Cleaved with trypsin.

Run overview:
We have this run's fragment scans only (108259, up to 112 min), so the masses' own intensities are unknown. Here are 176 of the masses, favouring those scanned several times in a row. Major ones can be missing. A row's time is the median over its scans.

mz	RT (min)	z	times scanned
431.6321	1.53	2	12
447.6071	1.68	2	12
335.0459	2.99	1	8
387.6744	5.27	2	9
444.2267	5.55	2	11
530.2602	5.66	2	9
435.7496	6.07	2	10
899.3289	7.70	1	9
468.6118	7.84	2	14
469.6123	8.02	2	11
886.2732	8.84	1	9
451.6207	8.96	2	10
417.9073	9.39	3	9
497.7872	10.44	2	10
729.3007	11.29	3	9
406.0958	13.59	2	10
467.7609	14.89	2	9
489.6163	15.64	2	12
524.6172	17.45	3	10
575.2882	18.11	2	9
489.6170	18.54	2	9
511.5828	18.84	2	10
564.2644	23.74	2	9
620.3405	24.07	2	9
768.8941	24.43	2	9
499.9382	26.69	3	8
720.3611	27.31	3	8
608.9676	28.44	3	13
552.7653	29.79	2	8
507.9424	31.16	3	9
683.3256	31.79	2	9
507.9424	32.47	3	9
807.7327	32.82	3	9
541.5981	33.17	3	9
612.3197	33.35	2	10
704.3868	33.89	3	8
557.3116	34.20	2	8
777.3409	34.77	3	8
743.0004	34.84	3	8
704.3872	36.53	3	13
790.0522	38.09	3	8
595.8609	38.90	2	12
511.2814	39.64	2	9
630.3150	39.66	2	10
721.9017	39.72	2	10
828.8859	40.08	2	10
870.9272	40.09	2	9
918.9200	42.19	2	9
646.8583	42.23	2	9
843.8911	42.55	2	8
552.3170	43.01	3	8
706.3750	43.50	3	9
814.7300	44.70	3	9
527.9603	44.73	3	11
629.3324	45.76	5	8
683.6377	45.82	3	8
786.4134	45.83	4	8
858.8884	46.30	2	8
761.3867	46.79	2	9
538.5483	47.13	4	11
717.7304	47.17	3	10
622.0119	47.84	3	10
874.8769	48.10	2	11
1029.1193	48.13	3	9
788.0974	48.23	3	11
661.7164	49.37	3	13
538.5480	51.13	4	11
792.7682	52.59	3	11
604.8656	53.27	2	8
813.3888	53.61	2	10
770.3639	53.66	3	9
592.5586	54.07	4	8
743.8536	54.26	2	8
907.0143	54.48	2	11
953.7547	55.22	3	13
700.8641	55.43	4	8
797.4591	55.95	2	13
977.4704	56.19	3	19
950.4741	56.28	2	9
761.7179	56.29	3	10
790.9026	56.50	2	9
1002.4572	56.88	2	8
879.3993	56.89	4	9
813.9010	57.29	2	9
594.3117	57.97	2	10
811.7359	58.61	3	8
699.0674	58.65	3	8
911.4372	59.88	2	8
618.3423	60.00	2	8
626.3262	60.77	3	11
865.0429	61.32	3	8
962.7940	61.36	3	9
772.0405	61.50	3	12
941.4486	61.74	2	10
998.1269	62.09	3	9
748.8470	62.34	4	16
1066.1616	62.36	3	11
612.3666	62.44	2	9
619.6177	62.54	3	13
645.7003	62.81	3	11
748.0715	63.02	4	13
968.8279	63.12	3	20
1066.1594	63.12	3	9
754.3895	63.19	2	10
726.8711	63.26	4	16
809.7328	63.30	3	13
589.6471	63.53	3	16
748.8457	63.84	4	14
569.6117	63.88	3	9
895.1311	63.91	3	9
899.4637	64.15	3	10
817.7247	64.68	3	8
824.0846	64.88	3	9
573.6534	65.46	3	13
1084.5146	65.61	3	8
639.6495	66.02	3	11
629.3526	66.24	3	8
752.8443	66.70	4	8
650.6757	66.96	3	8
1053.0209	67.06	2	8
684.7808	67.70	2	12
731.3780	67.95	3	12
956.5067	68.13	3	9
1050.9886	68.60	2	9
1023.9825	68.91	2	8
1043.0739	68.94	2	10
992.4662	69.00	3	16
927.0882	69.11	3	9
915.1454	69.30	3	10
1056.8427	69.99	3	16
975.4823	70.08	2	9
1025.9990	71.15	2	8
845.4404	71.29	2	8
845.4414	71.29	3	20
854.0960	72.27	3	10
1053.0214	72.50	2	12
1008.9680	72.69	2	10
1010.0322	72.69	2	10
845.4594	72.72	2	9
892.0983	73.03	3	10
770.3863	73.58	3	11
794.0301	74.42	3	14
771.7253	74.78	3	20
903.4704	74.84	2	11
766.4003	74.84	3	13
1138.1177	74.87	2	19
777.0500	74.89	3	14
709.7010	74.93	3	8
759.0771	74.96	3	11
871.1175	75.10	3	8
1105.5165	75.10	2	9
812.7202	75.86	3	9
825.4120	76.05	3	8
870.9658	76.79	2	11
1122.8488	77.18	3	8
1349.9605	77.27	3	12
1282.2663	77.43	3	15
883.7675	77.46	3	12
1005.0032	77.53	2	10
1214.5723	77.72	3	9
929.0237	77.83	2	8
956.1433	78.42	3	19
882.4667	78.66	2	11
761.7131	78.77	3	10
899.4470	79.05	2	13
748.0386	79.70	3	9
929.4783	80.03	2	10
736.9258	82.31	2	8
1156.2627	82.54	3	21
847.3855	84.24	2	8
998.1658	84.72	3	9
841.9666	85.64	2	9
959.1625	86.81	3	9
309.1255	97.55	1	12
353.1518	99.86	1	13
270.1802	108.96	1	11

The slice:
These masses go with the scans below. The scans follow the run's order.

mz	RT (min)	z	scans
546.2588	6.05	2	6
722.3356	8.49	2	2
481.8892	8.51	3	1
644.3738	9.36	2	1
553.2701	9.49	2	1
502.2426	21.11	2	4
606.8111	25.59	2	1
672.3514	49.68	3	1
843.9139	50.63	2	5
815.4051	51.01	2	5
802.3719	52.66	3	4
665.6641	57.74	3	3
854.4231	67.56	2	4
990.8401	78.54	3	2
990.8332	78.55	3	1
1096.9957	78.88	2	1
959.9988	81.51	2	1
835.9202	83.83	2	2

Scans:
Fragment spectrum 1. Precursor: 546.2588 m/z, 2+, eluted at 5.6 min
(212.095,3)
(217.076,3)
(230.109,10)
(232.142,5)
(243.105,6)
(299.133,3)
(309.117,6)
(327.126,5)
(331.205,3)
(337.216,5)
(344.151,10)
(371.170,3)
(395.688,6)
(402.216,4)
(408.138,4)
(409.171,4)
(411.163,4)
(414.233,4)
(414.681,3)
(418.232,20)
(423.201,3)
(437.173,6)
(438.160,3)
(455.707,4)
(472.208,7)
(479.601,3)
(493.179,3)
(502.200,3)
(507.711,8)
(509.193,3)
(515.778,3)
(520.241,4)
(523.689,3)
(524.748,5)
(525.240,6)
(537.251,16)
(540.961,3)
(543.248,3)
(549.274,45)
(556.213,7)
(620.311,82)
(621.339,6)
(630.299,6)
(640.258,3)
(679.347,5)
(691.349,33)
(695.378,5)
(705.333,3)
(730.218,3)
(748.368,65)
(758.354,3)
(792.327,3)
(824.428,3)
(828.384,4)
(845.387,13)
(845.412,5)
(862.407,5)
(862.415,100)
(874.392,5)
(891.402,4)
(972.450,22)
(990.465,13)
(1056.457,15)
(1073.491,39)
Potential peptides: {"TQNGAAMSVGR": 0.99}
Annotated peaks:
| m/z | ion |
|---|---|
| 232.142 | y2 |
| 331.205 | y3 |
| 418.232 | y4 |
| 549.274 | y5 |
| 620.311 | y6 |
| 691.349 | y7 |
| 748.368 | y8 |
| 862.415 | y9 |
| 990.465 | y10 |
| 230.109 | b2 |
| 344.151 | b3 |
| 472.208 | b5 |
| 543.248 | b6 |
| 845.387 | y9-NH3 |
| 423.201 | y9-NH3++ |
| 972.450 | y10-H2O |
| 327.126 | b3-NH3 |
| 525.240 | b6-H2O |
| 537.251 | parent-H2O++ |
| 243.105 | int QN |

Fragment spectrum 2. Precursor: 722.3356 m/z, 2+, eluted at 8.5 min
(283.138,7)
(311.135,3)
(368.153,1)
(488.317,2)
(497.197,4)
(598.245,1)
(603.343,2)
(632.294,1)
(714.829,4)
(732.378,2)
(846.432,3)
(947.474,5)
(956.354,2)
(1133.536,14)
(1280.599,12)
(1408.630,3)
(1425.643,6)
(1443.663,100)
Potential peptides: {"YFGETNEDVNKK": 0.99}
Annotated peaks:
| m/z | ion |
|---|---|
| 488.317 | y4 |
| 603.343 | y5 |
| 732.378 | y6 |
| 846.432 | y7 |
| 947.474 | y8 |
| 1133.536 | y10 |
| 1280.599 | y11 |
| 311.135 | b2 |
| 368.153 | b3 |
| 497.197 | b4 |
| 598.245 | b5 |
| 956.354 | b8 |
| 632.294 | y11-NH3++ |
| 283.138 | a2 |
| 1443.663 | parent |

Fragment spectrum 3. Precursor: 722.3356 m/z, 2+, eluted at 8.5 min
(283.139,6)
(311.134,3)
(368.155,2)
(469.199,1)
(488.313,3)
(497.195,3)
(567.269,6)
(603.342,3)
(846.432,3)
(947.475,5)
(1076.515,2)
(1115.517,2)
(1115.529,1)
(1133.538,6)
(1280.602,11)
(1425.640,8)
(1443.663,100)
Same precursor as scan 2 and at about the same time. The peaks in common include scan 2's b3, b4, y4, y5, y7, y8, y10 and y11.
Potential peptides: {"YFGETNEDVNKK": 0.99}
Annotated peaks:
| m/z | ion |
|---|---|
| 488.313 | y4 |
| 603.342 | y5 |
| 846.432 | y7 |
| 947.475 | y8 |
| 1076.515 | y9 |
| 1133.538 | y10 |
| 567.269 | y10++ |
| 1280.602 | y11 |
| 311.134 | b2 |
| 368.155 | b3 |
| 497.195 | b4 |
| 1115.529 | y10-H2O |
| 283.139 | a2 |
| 1443.663 | parent |

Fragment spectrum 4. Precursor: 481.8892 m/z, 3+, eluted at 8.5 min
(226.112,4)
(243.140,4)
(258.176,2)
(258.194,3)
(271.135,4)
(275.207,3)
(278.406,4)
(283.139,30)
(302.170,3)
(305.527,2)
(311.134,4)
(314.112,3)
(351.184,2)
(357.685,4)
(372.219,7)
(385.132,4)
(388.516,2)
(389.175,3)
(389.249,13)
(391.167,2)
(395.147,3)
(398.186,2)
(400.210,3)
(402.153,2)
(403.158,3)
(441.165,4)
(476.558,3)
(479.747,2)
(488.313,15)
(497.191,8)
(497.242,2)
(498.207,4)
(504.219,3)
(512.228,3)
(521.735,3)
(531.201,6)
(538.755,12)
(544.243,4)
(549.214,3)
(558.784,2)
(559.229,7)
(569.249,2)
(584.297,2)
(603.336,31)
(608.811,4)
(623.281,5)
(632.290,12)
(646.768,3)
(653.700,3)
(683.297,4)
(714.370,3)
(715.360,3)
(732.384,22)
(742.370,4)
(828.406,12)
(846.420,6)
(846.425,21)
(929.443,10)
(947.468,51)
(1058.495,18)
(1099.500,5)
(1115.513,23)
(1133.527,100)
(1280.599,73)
The same neutral mass as scan 2, at another charge and at about the same time. The peaks in common include that scan's b4, y4, y5, y6, y7, y8, y10 and y11.
Potential peptides: {"YFGETNEDVNKK": 0.99}
Annotated peaks:
| m/z | ion |
|---|---|
| 275.207 | y2 |
| 389.249 | y3 |
| 488.313 | y4 |
| 603.336 | y5 |
| 302.170 | y5++ |
| 732.384 | y6 |
| 846.425 | y7 |
| 947.468 | y8 |
| 538.755 | y9++ |
| 1133.527 | y10 |
| 1280.599 | y11 |
| 311.134 | b2 |
| 497.191 | b4 |
| 258.176 | y2-NH3 |
| 372.219 | y3-NH3 |
| 714.370 | y6-H2O |
| 715.360 | y6-NH3 |
| 357.685 | y6-H2O++ |
| 828.406 | y7-H2O |
| 929.443 | y8-H2O |
| 1058.495 | y9-H2O |
| 1115.513 | y10-H2O |
| 632.290 | y11-NH3++ |
| 283.139 | a2 |

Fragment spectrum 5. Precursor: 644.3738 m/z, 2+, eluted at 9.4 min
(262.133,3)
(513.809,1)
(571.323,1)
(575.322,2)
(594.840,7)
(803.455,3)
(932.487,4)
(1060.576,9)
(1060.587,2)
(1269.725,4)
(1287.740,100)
Potential peptides: {"VKKEDITLVDK": 0.90}
Annotated peaks:
| m/z | ion |
|---|---|
| 803.455 | y7 |
| 932.487 | y8 |
| 1060.587 | y9 |
| 594.840 | y10++ |
| 513.809 | b9++ |
| 571.323 | b10++ |
| 1287.740 | parent |

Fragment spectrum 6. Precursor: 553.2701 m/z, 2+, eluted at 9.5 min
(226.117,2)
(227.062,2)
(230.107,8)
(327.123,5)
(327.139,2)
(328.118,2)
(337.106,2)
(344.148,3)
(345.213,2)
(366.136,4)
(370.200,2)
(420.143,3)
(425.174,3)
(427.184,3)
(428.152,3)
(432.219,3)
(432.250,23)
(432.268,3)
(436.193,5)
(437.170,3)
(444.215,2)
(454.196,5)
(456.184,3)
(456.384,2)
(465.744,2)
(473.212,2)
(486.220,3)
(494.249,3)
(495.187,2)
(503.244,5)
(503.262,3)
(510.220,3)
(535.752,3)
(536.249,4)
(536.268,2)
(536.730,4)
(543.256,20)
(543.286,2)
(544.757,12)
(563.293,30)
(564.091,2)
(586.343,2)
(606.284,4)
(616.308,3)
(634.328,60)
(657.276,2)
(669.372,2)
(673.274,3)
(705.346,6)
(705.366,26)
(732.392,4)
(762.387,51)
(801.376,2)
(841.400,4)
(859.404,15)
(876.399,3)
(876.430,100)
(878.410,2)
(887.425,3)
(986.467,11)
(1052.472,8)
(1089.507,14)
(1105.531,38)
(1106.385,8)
Relative to scan 1, this peptide measures about 14.02 Da heavier. Moved by the same mass: that scan's y4 to 432.250, y5 to 563.293, y6 to 634.328, y7 to 705.366, y8 to 762.387.
Potential peptides: {"TQNGAAMSVGR[Methyl]": 0.85}
Annotated peaks:
| m/z | ion |
|---|---|
| 432.250 | y4 |
| 563.293 | y5 |
| 634.328 | y6 |
| 705.366 | y7 |
| 762.387 | y8 |
| 876.430 | y9 |
| 859.404 | y9-NH3 |
| 986.467 | y10-H2O |
| 454.196 | b5-H2O |
| 544.757 | parent-NH3++ |
| 1105.531 | parent |

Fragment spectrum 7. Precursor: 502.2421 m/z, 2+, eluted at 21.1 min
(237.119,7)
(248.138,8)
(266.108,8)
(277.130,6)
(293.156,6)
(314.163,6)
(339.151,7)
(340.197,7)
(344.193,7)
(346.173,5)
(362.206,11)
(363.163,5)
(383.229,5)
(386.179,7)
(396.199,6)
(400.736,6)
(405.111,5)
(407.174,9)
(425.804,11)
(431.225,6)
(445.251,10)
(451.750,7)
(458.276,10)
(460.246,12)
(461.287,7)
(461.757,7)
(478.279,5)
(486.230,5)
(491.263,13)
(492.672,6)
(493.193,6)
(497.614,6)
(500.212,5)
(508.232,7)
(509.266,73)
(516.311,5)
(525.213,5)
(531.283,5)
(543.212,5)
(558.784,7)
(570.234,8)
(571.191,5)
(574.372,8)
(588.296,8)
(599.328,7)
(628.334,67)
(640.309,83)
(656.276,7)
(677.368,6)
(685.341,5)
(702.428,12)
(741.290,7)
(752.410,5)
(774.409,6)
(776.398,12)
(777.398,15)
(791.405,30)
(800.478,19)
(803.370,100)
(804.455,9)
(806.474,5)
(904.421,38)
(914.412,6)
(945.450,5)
Potential peptides: unidentified

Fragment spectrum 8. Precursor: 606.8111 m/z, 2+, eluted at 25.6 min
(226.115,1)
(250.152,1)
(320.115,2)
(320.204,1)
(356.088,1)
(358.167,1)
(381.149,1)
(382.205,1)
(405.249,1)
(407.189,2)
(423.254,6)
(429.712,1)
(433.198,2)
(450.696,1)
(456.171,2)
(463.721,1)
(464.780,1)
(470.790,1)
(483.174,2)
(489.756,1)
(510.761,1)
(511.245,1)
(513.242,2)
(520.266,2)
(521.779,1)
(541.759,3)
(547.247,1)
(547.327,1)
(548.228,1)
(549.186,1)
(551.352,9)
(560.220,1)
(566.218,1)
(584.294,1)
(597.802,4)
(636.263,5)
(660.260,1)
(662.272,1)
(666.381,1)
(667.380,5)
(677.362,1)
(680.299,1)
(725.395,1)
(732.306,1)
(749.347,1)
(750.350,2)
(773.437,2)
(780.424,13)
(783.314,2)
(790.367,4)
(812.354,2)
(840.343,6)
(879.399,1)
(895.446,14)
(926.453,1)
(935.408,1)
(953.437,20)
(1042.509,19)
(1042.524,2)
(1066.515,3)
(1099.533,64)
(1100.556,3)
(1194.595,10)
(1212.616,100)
Potential peptides: {"IGFDNDKYLK": 0.99}
Annotated peaks:
| m/z | ion |
|---|---|
| 423.254 | y3 |
| 551.352 | y4 |
| 666.381 | y5 |
| 780.424 | y6 |
| 895.446 | y7 |
| 1042.524 | y8 |
| 1099.533 | y9 |
| 433.198 | b4 |
| 547.247 | b5 |
| 662.272 | b6 |
| 790.367 | b7 |
| 953.437 | b8 |
| 1066.515 | b9 |
| 405.249 | y3-H2O |
| 382.205 | y6-NH3++ |
| 513.242 | y8-NH3++ |
| 541.759 | y9-NH3++ |
| 935.408 | b8-H2O |
| 597.802 | parent-H2O++ |
| 1212.616 | parent |
| 407.189 | int DKY |

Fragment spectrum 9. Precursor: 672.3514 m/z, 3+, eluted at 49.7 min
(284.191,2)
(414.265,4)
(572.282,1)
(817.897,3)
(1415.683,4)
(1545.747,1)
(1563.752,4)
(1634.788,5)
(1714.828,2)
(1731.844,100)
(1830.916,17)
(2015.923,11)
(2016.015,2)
Potential peptides: no peptide assigned

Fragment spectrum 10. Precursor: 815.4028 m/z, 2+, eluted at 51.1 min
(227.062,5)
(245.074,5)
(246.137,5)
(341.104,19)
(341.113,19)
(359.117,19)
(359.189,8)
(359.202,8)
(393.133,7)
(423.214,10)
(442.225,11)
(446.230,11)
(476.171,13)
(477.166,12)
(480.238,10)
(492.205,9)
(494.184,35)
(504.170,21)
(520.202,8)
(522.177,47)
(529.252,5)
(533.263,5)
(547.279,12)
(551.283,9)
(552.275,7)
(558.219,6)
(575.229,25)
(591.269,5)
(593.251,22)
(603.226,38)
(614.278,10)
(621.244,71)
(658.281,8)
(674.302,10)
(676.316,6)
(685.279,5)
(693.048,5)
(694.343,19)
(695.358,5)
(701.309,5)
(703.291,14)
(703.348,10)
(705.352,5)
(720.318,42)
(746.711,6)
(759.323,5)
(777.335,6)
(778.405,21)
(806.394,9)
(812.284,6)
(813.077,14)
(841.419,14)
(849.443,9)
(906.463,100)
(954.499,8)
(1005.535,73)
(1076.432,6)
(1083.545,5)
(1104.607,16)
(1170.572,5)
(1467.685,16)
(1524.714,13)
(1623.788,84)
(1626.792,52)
Potential peptides: {"GTVTTSEIFFTSPSR": 0.90}
Annotated peaks:
| m/z | ion |
|---|---|
| 359.202 | y3 |
| 446.230 | y4 |
| 694.343 | y6 |
| 841.419 | y7 |
| 954.499 | y8 |
| 1170.572 | y10 |
| 359.189 | b4 |
| 547.279 | b6 |
| 676.316 | b7 |
| 1083.545 | b10 |
| 533.263 | y9-H2O++ |
| 442.225 | b5-H2O |
| 529.252 | b6-H2O |
| 806.394 | parent-H2O++ |

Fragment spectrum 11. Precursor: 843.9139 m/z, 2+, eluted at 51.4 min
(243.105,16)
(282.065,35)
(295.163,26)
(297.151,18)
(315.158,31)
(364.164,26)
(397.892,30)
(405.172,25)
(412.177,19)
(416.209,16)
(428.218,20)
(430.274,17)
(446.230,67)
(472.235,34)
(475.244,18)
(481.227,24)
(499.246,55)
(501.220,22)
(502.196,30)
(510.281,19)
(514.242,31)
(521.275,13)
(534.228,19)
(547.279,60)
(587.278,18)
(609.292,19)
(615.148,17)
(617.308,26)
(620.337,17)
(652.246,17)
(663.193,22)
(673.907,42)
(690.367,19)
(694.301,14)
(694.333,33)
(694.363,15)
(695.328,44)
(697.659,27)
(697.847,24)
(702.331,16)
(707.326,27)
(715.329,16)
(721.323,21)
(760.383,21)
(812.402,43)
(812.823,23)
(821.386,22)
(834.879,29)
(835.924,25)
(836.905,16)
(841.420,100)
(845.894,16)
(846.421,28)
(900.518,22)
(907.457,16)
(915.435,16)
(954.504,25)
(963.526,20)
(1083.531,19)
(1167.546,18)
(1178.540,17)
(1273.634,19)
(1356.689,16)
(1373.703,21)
Against scan 10, the neutral mass is about 57.02 Da heavier. The peaks in common include scan 10's y4, y7 and y8. Moved by the same mass: that scan's b4 to 416.209.
Potential peptides: {"[Carbamidomethyl]-GTVTTSEIFFTSPSR": 0.70}
Annotated peaks:
| m/z | ion |
|---|---|
| 446.230 | y4 |
| 547.279 | y5 |
| 694.363 | y6 |
| 841.420 | y7 |
| 954.504 | y8 |
| 1083.531 | y9 |
| 416.209 | b4 |
| 846.421 | b8 |
| 428.218 | y4-H2O |
| 297.151 | b3-H2O |
| 499.246 | b5-H2O |
| 715.329 | b7-H2O |

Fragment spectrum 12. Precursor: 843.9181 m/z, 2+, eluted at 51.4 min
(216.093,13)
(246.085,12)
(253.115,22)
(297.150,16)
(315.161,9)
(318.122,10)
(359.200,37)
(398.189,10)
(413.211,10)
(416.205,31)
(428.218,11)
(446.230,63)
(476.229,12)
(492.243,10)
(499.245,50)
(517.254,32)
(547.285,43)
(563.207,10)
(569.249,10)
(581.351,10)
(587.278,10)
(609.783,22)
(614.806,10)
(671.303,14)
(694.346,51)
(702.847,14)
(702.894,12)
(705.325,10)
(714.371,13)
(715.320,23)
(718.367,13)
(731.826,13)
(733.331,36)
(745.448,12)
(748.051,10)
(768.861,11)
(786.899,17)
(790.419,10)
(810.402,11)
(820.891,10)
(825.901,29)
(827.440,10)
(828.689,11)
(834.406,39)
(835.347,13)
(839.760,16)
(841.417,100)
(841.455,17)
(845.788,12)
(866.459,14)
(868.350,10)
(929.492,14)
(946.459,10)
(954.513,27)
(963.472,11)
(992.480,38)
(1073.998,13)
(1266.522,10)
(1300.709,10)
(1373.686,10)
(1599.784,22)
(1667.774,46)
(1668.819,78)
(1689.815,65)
Relative to scan 10, the neutral mass is about 57.03 Da heavier. The peaks in common include that scan's y3, y4, y6, y7 and y8. Moved by the same mass: that scan's b7 to 733.331.
Potential peptides: {"[Carbamidomethyl]-GTVTTSEIFFTSPSR": 0.90}
Annotated peaks:
| m/z | ion |
|---|---|
| 359.200 | y3 |
| 446.230 | y4 |
| 547.285 | y5 |
| 694.346 | y6 |
| 841.417 | y7 |
| 954.513 | y8 |
| 786.899 | y14++ |
| 216.093 | b2 |
| 315.161 | b3 |
| 416.205 | b4 |
| 517.254 | b5 |
| 733.331 | b7 |
| 428.218 | y4-H2O |
| 297.150 | b3-H2O |
| 499.245 | b5-H2O |
| 715.320 | b7-H2O |

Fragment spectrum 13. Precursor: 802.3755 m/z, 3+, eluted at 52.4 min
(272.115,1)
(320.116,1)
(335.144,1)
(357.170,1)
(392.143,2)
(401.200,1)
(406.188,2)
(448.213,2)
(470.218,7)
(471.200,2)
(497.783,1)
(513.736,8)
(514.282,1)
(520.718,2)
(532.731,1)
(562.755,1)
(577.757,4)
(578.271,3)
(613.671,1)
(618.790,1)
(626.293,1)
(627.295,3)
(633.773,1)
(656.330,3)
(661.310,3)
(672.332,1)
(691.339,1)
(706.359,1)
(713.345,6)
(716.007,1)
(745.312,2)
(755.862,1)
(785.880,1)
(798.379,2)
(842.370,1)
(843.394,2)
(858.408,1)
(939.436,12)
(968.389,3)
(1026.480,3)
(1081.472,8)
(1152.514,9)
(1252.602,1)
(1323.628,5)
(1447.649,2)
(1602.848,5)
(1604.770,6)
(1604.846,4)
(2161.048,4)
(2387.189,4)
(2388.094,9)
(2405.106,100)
Potential peptides: {"DEFGDKFEIAVAGSPEGHIAC[Carbamidomethyl]R": 0.99}
Annotated peaks:
| m/z | ion |
|---|---|
| 335.144 | y2 |
| 406.188 | y3 |
| 656.330 | y5 |
| 713.345 | y6 |
| 357.170 | y6++ |
| 842.370 | y7 |
| 939.436 | y8 |
| 470.218 | y8++ |
| 1026.480 | y9 |
| 513.736 | y9++ |
| 577.757 | y11++ |
| 627.295 | y12++ |
| 2161.048 | y20 |
| 392.143 | b3 |
| 968.389 | b8 |
| 1081.472 | b9 |
| 1152.514 | b10 |
| 626.293 | b11++ |
| 618.790 | y12-NH3++ |
| 532.731 | b9-NH3++ |
| 2405.106 | parent |
| 448.213 | int FGDK |

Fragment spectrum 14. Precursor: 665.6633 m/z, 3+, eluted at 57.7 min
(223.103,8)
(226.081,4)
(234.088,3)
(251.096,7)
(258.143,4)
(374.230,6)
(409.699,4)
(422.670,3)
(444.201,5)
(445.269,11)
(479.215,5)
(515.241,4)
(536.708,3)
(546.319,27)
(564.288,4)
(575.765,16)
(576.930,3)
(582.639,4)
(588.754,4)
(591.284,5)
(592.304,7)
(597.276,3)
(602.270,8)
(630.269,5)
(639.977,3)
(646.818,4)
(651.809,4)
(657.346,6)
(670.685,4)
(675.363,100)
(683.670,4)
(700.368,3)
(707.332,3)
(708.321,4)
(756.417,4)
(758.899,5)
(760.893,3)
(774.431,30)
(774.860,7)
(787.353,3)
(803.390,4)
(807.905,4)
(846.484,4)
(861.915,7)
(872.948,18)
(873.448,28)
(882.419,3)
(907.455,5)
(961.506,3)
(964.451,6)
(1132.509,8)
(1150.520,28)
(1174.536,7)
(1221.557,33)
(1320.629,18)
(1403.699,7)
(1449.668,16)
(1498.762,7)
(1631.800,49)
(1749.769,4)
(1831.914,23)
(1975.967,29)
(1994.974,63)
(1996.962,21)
Potential peptides: {"YSLDLDKEADAVETAVQK": 0.99}
Annotated peaks:
| m/z | ion |
|---|---|
| 445.269 | y4 |
| 546.319 | y5 |
| 675.363 | y6 |
| 774.431 | y7 |
| 1403.699 | y13 |
| 758.899 | y14++ |
| 1631.800 | y15 |
| 872.948 | y16++ |
| 1831.914 | y17 |
| 479.215 | b4 |
| 592.304 | b5 |
| 707.332 | b6 |
| 964.451 | b8 |
| 1150.520 | b10 |
| 575.765 | b10++ |
| 1221.557 | b11 |
| 1320.629 | b12 |
| 1449.668 | b13 |
| 258.143 | y2-NH3 |
| 657.346 | y6-H2O |
| 756.417 | y7-H2O |
| 1498.762 | y14-H2O |
| 807.905 | y15-NH3++ |
| 907.455 | y17-H2O++ |
| 409.699 | b7-NH3++ |
| 1132.509 | b10-H2O |
| 602.270 | b11-H2O++ |
| 651.809 | b12-H2O++ |
| 1994.974 | parent |
| 873.448 | y16++ M+1 |

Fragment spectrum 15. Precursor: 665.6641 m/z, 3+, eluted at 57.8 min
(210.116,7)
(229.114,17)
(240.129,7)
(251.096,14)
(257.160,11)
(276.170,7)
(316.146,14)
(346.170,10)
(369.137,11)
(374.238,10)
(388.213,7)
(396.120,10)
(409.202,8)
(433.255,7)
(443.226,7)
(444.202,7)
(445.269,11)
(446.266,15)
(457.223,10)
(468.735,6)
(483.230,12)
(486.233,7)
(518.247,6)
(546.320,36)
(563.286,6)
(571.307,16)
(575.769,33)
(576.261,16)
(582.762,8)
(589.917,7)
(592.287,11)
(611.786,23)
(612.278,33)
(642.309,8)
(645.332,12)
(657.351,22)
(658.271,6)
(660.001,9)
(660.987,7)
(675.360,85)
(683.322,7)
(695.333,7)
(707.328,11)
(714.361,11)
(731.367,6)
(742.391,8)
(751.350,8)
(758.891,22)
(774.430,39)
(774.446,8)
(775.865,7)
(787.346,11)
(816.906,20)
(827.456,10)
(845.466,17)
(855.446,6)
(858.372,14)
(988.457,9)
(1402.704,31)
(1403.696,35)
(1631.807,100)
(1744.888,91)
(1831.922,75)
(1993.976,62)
The same precursor as scan 14 and at about the same time. The peaks in common include scan 14's y4, y5, y6, y7, y13, y14++, y15 and y17.
Potential peptides: {"YSLDLDKEADAVETAVQK": 0.99}
Annotated peaks:
| m/z | ion |
|---|---|
| 374.238 | y3 |
| 445.269 | y4 |
| 546.320 | y5 |
| 675.360 | y6 |
| 774.430 | y7 |
| 845.466 | y8 |
| 1403.696 | y13 |
| 758.891 | y14++ |
| 1631.807 | y15 |
| 1744.888 | y16 |
| 1831.922 | y17 |
| 251.096 | b2 |
| 592.287 | b5 |
| 707.328 | b6 |
| 518.247 | b9++ |
| 575.769 | b10++ |
| 775.865 | b14++ |
| 257.160 | y2-H2O |
| 657.351 | y6-H2O |
| 827.456 | y8-H2O |
| 346.170 | b3-H2O |
| 409.202 | b7-H2O++ |
| 660.001 | parent-NH3+++ |
| 316.146 | int SLD |

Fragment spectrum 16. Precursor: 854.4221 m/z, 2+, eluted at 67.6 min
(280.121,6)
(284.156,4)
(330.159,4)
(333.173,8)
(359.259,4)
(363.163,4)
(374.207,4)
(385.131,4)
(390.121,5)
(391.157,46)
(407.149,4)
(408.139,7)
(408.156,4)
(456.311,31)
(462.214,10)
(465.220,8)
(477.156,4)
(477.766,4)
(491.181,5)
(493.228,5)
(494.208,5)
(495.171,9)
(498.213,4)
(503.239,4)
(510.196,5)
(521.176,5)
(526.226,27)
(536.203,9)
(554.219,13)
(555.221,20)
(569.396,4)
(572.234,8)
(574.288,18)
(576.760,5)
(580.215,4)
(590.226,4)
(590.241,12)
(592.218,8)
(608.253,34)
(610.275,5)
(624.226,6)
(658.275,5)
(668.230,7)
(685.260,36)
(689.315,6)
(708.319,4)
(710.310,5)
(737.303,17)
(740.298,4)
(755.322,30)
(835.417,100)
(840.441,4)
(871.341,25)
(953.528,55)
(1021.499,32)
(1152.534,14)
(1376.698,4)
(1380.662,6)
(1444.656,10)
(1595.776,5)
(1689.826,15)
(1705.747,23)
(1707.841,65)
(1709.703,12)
Potential peptides: {"LSEYDFPGDDIPVIK": 0.99}
Annotated peaks:
| m/z | ion |
|---|---|
| 359.259 | y3 |
| 456.311 | y4 |
| 569.396 | y5 |
| 953.528 | y9 |
| 330.159 | b3 |
| 493.228 | b4 |
| 608.253 | b5 |
| 755.322 | b6 |
| 590.241 | b5-H2O |
| 737.303 | b6-H2O |
| 1707.841 | parent |
| 385.131 | int PGDD |
| 408.139 | int EYD |
| 495.171 | int SEYD |
| 498.213 | int PGDDI |

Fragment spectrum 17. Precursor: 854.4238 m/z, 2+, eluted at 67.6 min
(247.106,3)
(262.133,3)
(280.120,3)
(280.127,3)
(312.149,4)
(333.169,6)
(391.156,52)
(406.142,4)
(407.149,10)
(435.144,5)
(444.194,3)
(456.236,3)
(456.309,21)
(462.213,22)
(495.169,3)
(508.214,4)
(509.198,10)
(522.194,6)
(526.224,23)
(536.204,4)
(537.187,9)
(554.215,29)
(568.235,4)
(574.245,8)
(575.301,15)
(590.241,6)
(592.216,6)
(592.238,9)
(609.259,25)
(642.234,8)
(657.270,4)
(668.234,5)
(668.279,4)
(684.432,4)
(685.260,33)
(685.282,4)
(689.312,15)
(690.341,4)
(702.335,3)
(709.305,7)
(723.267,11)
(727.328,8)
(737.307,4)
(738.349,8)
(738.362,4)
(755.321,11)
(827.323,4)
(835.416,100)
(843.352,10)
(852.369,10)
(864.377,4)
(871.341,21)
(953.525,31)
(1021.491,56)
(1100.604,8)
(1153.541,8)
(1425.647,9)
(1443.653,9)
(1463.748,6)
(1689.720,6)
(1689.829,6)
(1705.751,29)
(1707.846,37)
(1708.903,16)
Same precursor as scan 16 and at about the same time. The peaks in common include scan 16's b6, y4 and y9.
Potential peptides: {"LSEYDFPGDDIPVIK": 0.80}
Annotated peaks:
| m/z | ion |
|---|---|
| 456.309 | y4 |
| 684.432 | y6 |
| 953.525 | y9 |
| 1100.604 | y10 |
| 755.321 | b6 |
| 852.369 | b7 |
| 312.149 | b3-H2O |
| 590.241 | b5-H2O |
| 737.307 | b6-H2O |
| 727.328 | a6 |
| 1707.846 | parent |

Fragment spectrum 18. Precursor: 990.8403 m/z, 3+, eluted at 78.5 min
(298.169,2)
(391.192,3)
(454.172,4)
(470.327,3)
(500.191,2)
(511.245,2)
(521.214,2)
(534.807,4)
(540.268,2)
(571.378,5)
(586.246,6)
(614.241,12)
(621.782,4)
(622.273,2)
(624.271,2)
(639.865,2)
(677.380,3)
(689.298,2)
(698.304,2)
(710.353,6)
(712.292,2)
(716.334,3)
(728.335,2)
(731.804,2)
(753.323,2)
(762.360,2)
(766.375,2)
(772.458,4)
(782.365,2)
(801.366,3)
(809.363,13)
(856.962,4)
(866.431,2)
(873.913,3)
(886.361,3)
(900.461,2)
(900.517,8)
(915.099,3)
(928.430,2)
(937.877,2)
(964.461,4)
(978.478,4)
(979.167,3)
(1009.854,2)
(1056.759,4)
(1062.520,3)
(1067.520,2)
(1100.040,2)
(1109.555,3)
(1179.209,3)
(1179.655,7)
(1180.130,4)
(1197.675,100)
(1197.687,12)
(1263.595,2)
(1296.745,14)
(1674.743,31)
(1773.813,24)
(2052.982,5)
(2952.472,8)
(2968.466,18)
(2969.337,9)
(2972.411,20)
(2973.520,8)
Potential peptides: {"YYTGEPVTFTTDEIGVPTVGANSTPLIK": 0.90}
Annotated peaks:
| m/z | ion |
|---|---|
| 470.327 | y4 |
| 571.378 | y5 |
| 772.458 | y7 |
| 900.517 | y9 |
| 1197.687 | y12 |
| 1296.745 | y13 |
| 677.380 | y14++ |
| 614.241 | b5 |
| 1674.743 | b15 |
| 1773.813 | b16 |
| 1179.655 | y12-H2O |
| 639.865 | y13-H2O++ |
| 2052.982 | b19-H2O |
| 586.246 | a5 |

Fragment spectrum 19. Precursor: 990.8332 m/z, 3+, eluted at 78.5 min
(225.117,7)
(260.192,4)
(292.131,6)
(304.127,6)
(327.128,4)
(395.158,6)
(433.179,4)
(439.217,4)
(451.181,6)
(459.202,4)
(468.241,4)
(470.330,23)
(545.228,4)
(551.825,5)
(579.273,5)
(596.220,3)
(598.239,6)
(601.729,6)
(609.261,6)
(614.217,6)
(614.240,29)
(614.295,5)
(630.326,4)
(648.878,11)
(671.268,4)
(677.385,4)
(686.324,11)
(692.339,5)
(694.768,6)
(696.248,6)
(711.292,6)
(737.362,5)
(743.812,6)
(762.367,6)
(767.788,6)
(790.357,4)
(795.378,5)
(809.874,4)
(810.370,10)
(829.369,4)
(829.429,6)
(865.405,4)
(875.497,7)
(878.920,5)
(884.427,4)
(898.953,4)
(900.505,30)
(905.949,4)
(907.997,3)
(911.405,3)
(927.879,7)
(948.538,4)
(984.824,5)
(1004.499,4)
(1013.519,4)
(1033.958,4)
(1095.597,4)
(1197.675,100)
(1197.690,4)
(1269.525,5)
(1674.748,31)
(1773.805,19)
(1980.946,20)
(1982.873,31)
Same precursor as scan 18 and at about the same time. Recurring here: that scan's b5, b15, b16, y4, y9, y12 and y14++.
Potential peptides: {"YYTGEPVTFTTDEIGVPTVGANSTPLIK": 0.90}
Annotated peaks:
| m/z | ion |
|---|---|
| 260.192 | y2 |
| 470.330 | y4 |
| 900.505 | y9 |
| 1197.675 | y12 |
| 648.878 | y13++ |
| 677.385 | y14++ |
| 327.128 | b2 |
| 614.240 | b5 |
| 711.292 | b6 |
| 810.370 | b7 |
| 911.405 | b8 |
| 1674.748 | b15 |
| 1773.805 | b16 |
| 984.824 | parent-H2O+++ |
| 451.181 | int YTGE |
| 459.202 | int TDEI |

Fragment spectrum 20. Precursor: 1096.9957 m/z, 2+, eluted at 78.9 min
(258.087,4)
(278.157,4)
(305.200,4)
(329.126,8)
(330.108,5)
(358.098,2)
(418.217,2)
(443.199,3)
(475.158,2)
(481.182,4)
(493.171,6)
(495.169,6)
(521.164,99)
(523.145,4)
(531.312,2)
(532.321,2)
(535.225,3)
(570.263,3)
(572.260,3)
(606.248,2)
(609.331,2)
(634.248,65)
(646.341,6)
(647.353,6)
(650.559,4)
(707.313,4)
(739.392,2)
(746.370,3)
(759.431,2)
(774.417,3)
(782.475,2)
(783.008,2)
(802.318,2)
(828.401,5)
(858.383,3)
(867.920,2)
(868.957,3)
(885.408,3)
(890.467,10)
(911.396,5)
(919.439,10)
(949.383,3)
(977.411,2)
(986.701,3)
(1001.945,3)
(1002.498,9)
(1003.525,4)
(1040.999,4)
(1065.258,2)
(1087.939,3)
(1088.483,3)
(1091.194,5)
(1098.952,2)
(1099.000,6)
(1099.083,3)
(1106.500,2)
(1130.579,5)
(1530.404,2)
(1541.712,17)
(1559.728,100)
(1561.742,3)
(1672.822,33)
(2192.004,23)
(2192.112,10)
Potential peptides: {"C[Pyro-carbamidomethyl]DVYLPC[Carbamidomethyl]ATQNELDLDGVK": 0.35}
Annotated peaks:
| m/z | ion |
|---|---|
| 531.312 | y5 |
| 646.341 | y6 |
| 759.431 | y7 |
| 1002.498 | y9 |
| 1130.579 | y10 |
| 1559.728 | y14 |
| 1672.822 | y15 |
| 521.164 | b4 |
| 634.248 | b5 |
| 1541.712 | y14-H2O |
| 828.401 | y15-NH3++ |
| 330.108 | a3 |
| 493.171 | a4 |
| 1088.483 | parent-NH3++ |
| 329.126 | int PC[Carbamidomethyl]A |

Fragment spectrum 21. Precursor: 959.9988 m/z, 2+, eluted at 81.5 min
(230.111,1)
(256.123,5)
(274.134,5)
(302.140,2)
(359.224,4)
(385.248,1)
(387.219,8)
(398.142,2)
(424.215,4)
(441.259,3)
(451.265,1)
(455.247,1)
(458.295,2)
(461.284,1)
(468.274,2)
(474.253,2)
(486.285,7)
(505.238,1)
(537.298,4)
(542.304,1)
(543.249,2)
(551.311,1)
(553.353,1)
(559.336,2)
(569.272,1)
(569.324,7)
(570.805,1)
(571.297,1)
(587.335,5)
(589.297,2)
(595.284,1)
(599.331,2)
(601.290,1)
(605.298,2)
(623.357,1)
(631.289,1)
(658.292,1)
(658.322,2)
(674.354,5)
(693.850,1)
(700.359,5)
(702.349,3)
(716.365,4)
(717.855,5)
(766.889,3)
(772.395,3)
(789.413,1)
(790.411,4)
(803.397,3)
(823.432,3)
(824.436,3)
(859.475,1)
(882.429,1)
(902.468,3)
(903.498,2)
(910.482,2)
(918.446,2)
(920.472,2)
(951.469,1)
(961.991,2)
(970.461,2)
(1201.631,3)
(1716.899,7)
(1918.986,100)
Potential peptides: {"TTAIVTMAEVVEHLYNK": 0.99}
Annotated peaks:
| m/z | ion |
|---|---|
| 424.215 | y3 |
| 537.298 | y4 |
| 674.354 | y5 |
| 803.397 | y6 |
| 902.468 | y7 |
| 1201.631 | y10 |
| 766.889 | y13++ |
| 823.432 | y14++ |
| 1716.899 | y15 |
| 274.134 | b3 |
| 387.219 | b4 |
| 486.285 | b5 |
| 587.335 | b6 |
| 789.413 | b8 |
| 918.446 | b9 |
| 658.322 | y11-NH3++ |
| 256.123 | b3-H2O |
| 468.274 | b5-H2O |
| 569.324 | b6-H2O |
| 700.359 | b7-H2O |
| 359.224 | a4 |
| 458.295 | a5 |
| 951.469 | parent-NH3++ |
| 1918.986 | parent |
| 543.249 | int EHLY |

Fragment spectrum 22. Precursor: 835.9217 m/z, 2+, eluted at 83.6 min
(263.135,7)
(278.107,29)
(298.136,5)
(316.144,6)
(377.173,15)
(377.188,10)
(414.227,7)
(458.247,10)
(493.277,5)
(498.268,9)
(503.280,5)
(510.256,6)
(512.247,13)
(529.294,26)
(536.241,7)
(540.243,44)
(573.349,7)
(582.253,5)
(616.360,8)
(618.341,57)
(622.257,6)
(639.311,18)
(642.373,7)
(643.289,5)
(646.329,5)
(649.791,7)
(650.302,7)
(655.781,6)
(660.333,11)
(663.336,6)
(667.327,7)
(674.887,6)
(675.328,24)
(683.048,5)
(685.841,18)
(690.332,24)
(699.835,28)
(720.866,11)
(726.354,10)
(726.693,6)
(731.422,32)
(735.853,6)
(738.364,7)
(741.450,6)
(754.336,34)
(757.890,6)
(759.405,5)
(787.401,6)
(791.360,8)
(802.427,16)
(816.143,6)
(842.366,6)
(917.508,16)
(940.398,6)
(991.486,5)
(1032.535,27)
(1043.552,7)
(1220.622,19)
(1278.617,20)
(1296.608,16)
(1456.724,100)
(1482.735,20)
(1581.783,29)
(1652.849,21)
Potential peptides: {"VYNYVDWIKDTIAA": 0.99}
Annotated peaks:
| m/z | ion |
|---|---|
| 618.341 | y6 |
| 731.422 | y7 |
| 917.508 | y8 |
| 1032.535 | y9 |
| 263.135 | b2 |
| 377.188 | b3 |
| 540.243 | b4 |
| 639.311 | b5 |
| 754.336 | b6 |
| 940.398 | b7 |
| 1296.608 | b10 |
| 1581.783 | b13 |
| 1278.617 | b10-H2O |
| 690.332 | b11-H2O++ |
| 512.247 | a4 |

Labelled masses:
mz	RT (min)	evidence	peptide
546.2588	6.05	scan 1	TQNGAAMSVGR
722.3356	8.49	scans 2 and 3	YFGETNEDVNKK
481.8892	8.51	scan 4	YFGETNEDVNKK
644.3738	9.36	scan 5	VKKEDITLVDK
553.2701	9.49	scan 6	TQNGAAMSVGR[Methyl]
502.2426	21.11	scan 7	no label
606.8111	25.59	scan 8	IGFDNDKYLK
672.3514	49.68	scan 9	no label
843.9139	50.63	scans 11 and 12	[Carbamidomethyl]-GTVTTSEIFFTSPSR
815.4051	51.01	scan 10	GTVTTSEIFFTSPSR
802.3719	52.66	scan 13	DEFGDKFEIAVAGSPEGHIAC[Carbamidomethyl]R
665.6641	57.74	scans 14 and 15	YSLDLDKEADAVETAVQK
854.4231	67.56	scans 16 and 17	LSEYDFPGDDIPVIK
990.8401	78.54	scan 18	YYTGEPVTFTTDEIGVPTVGANSTPLIK
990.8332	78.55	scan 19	YYTGEPVTFTTDEIGVPTVGANSTPLIK
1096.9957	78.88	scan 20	C[Pyro-carbamidomethyl]DVYLPC[Carbamidomethyl]ATQNELDLDGVK (only a guess)
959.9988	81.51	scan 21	TTAIVTMAEVVEHLYNK
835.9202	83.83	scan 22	VYNYVDWIKDTIAA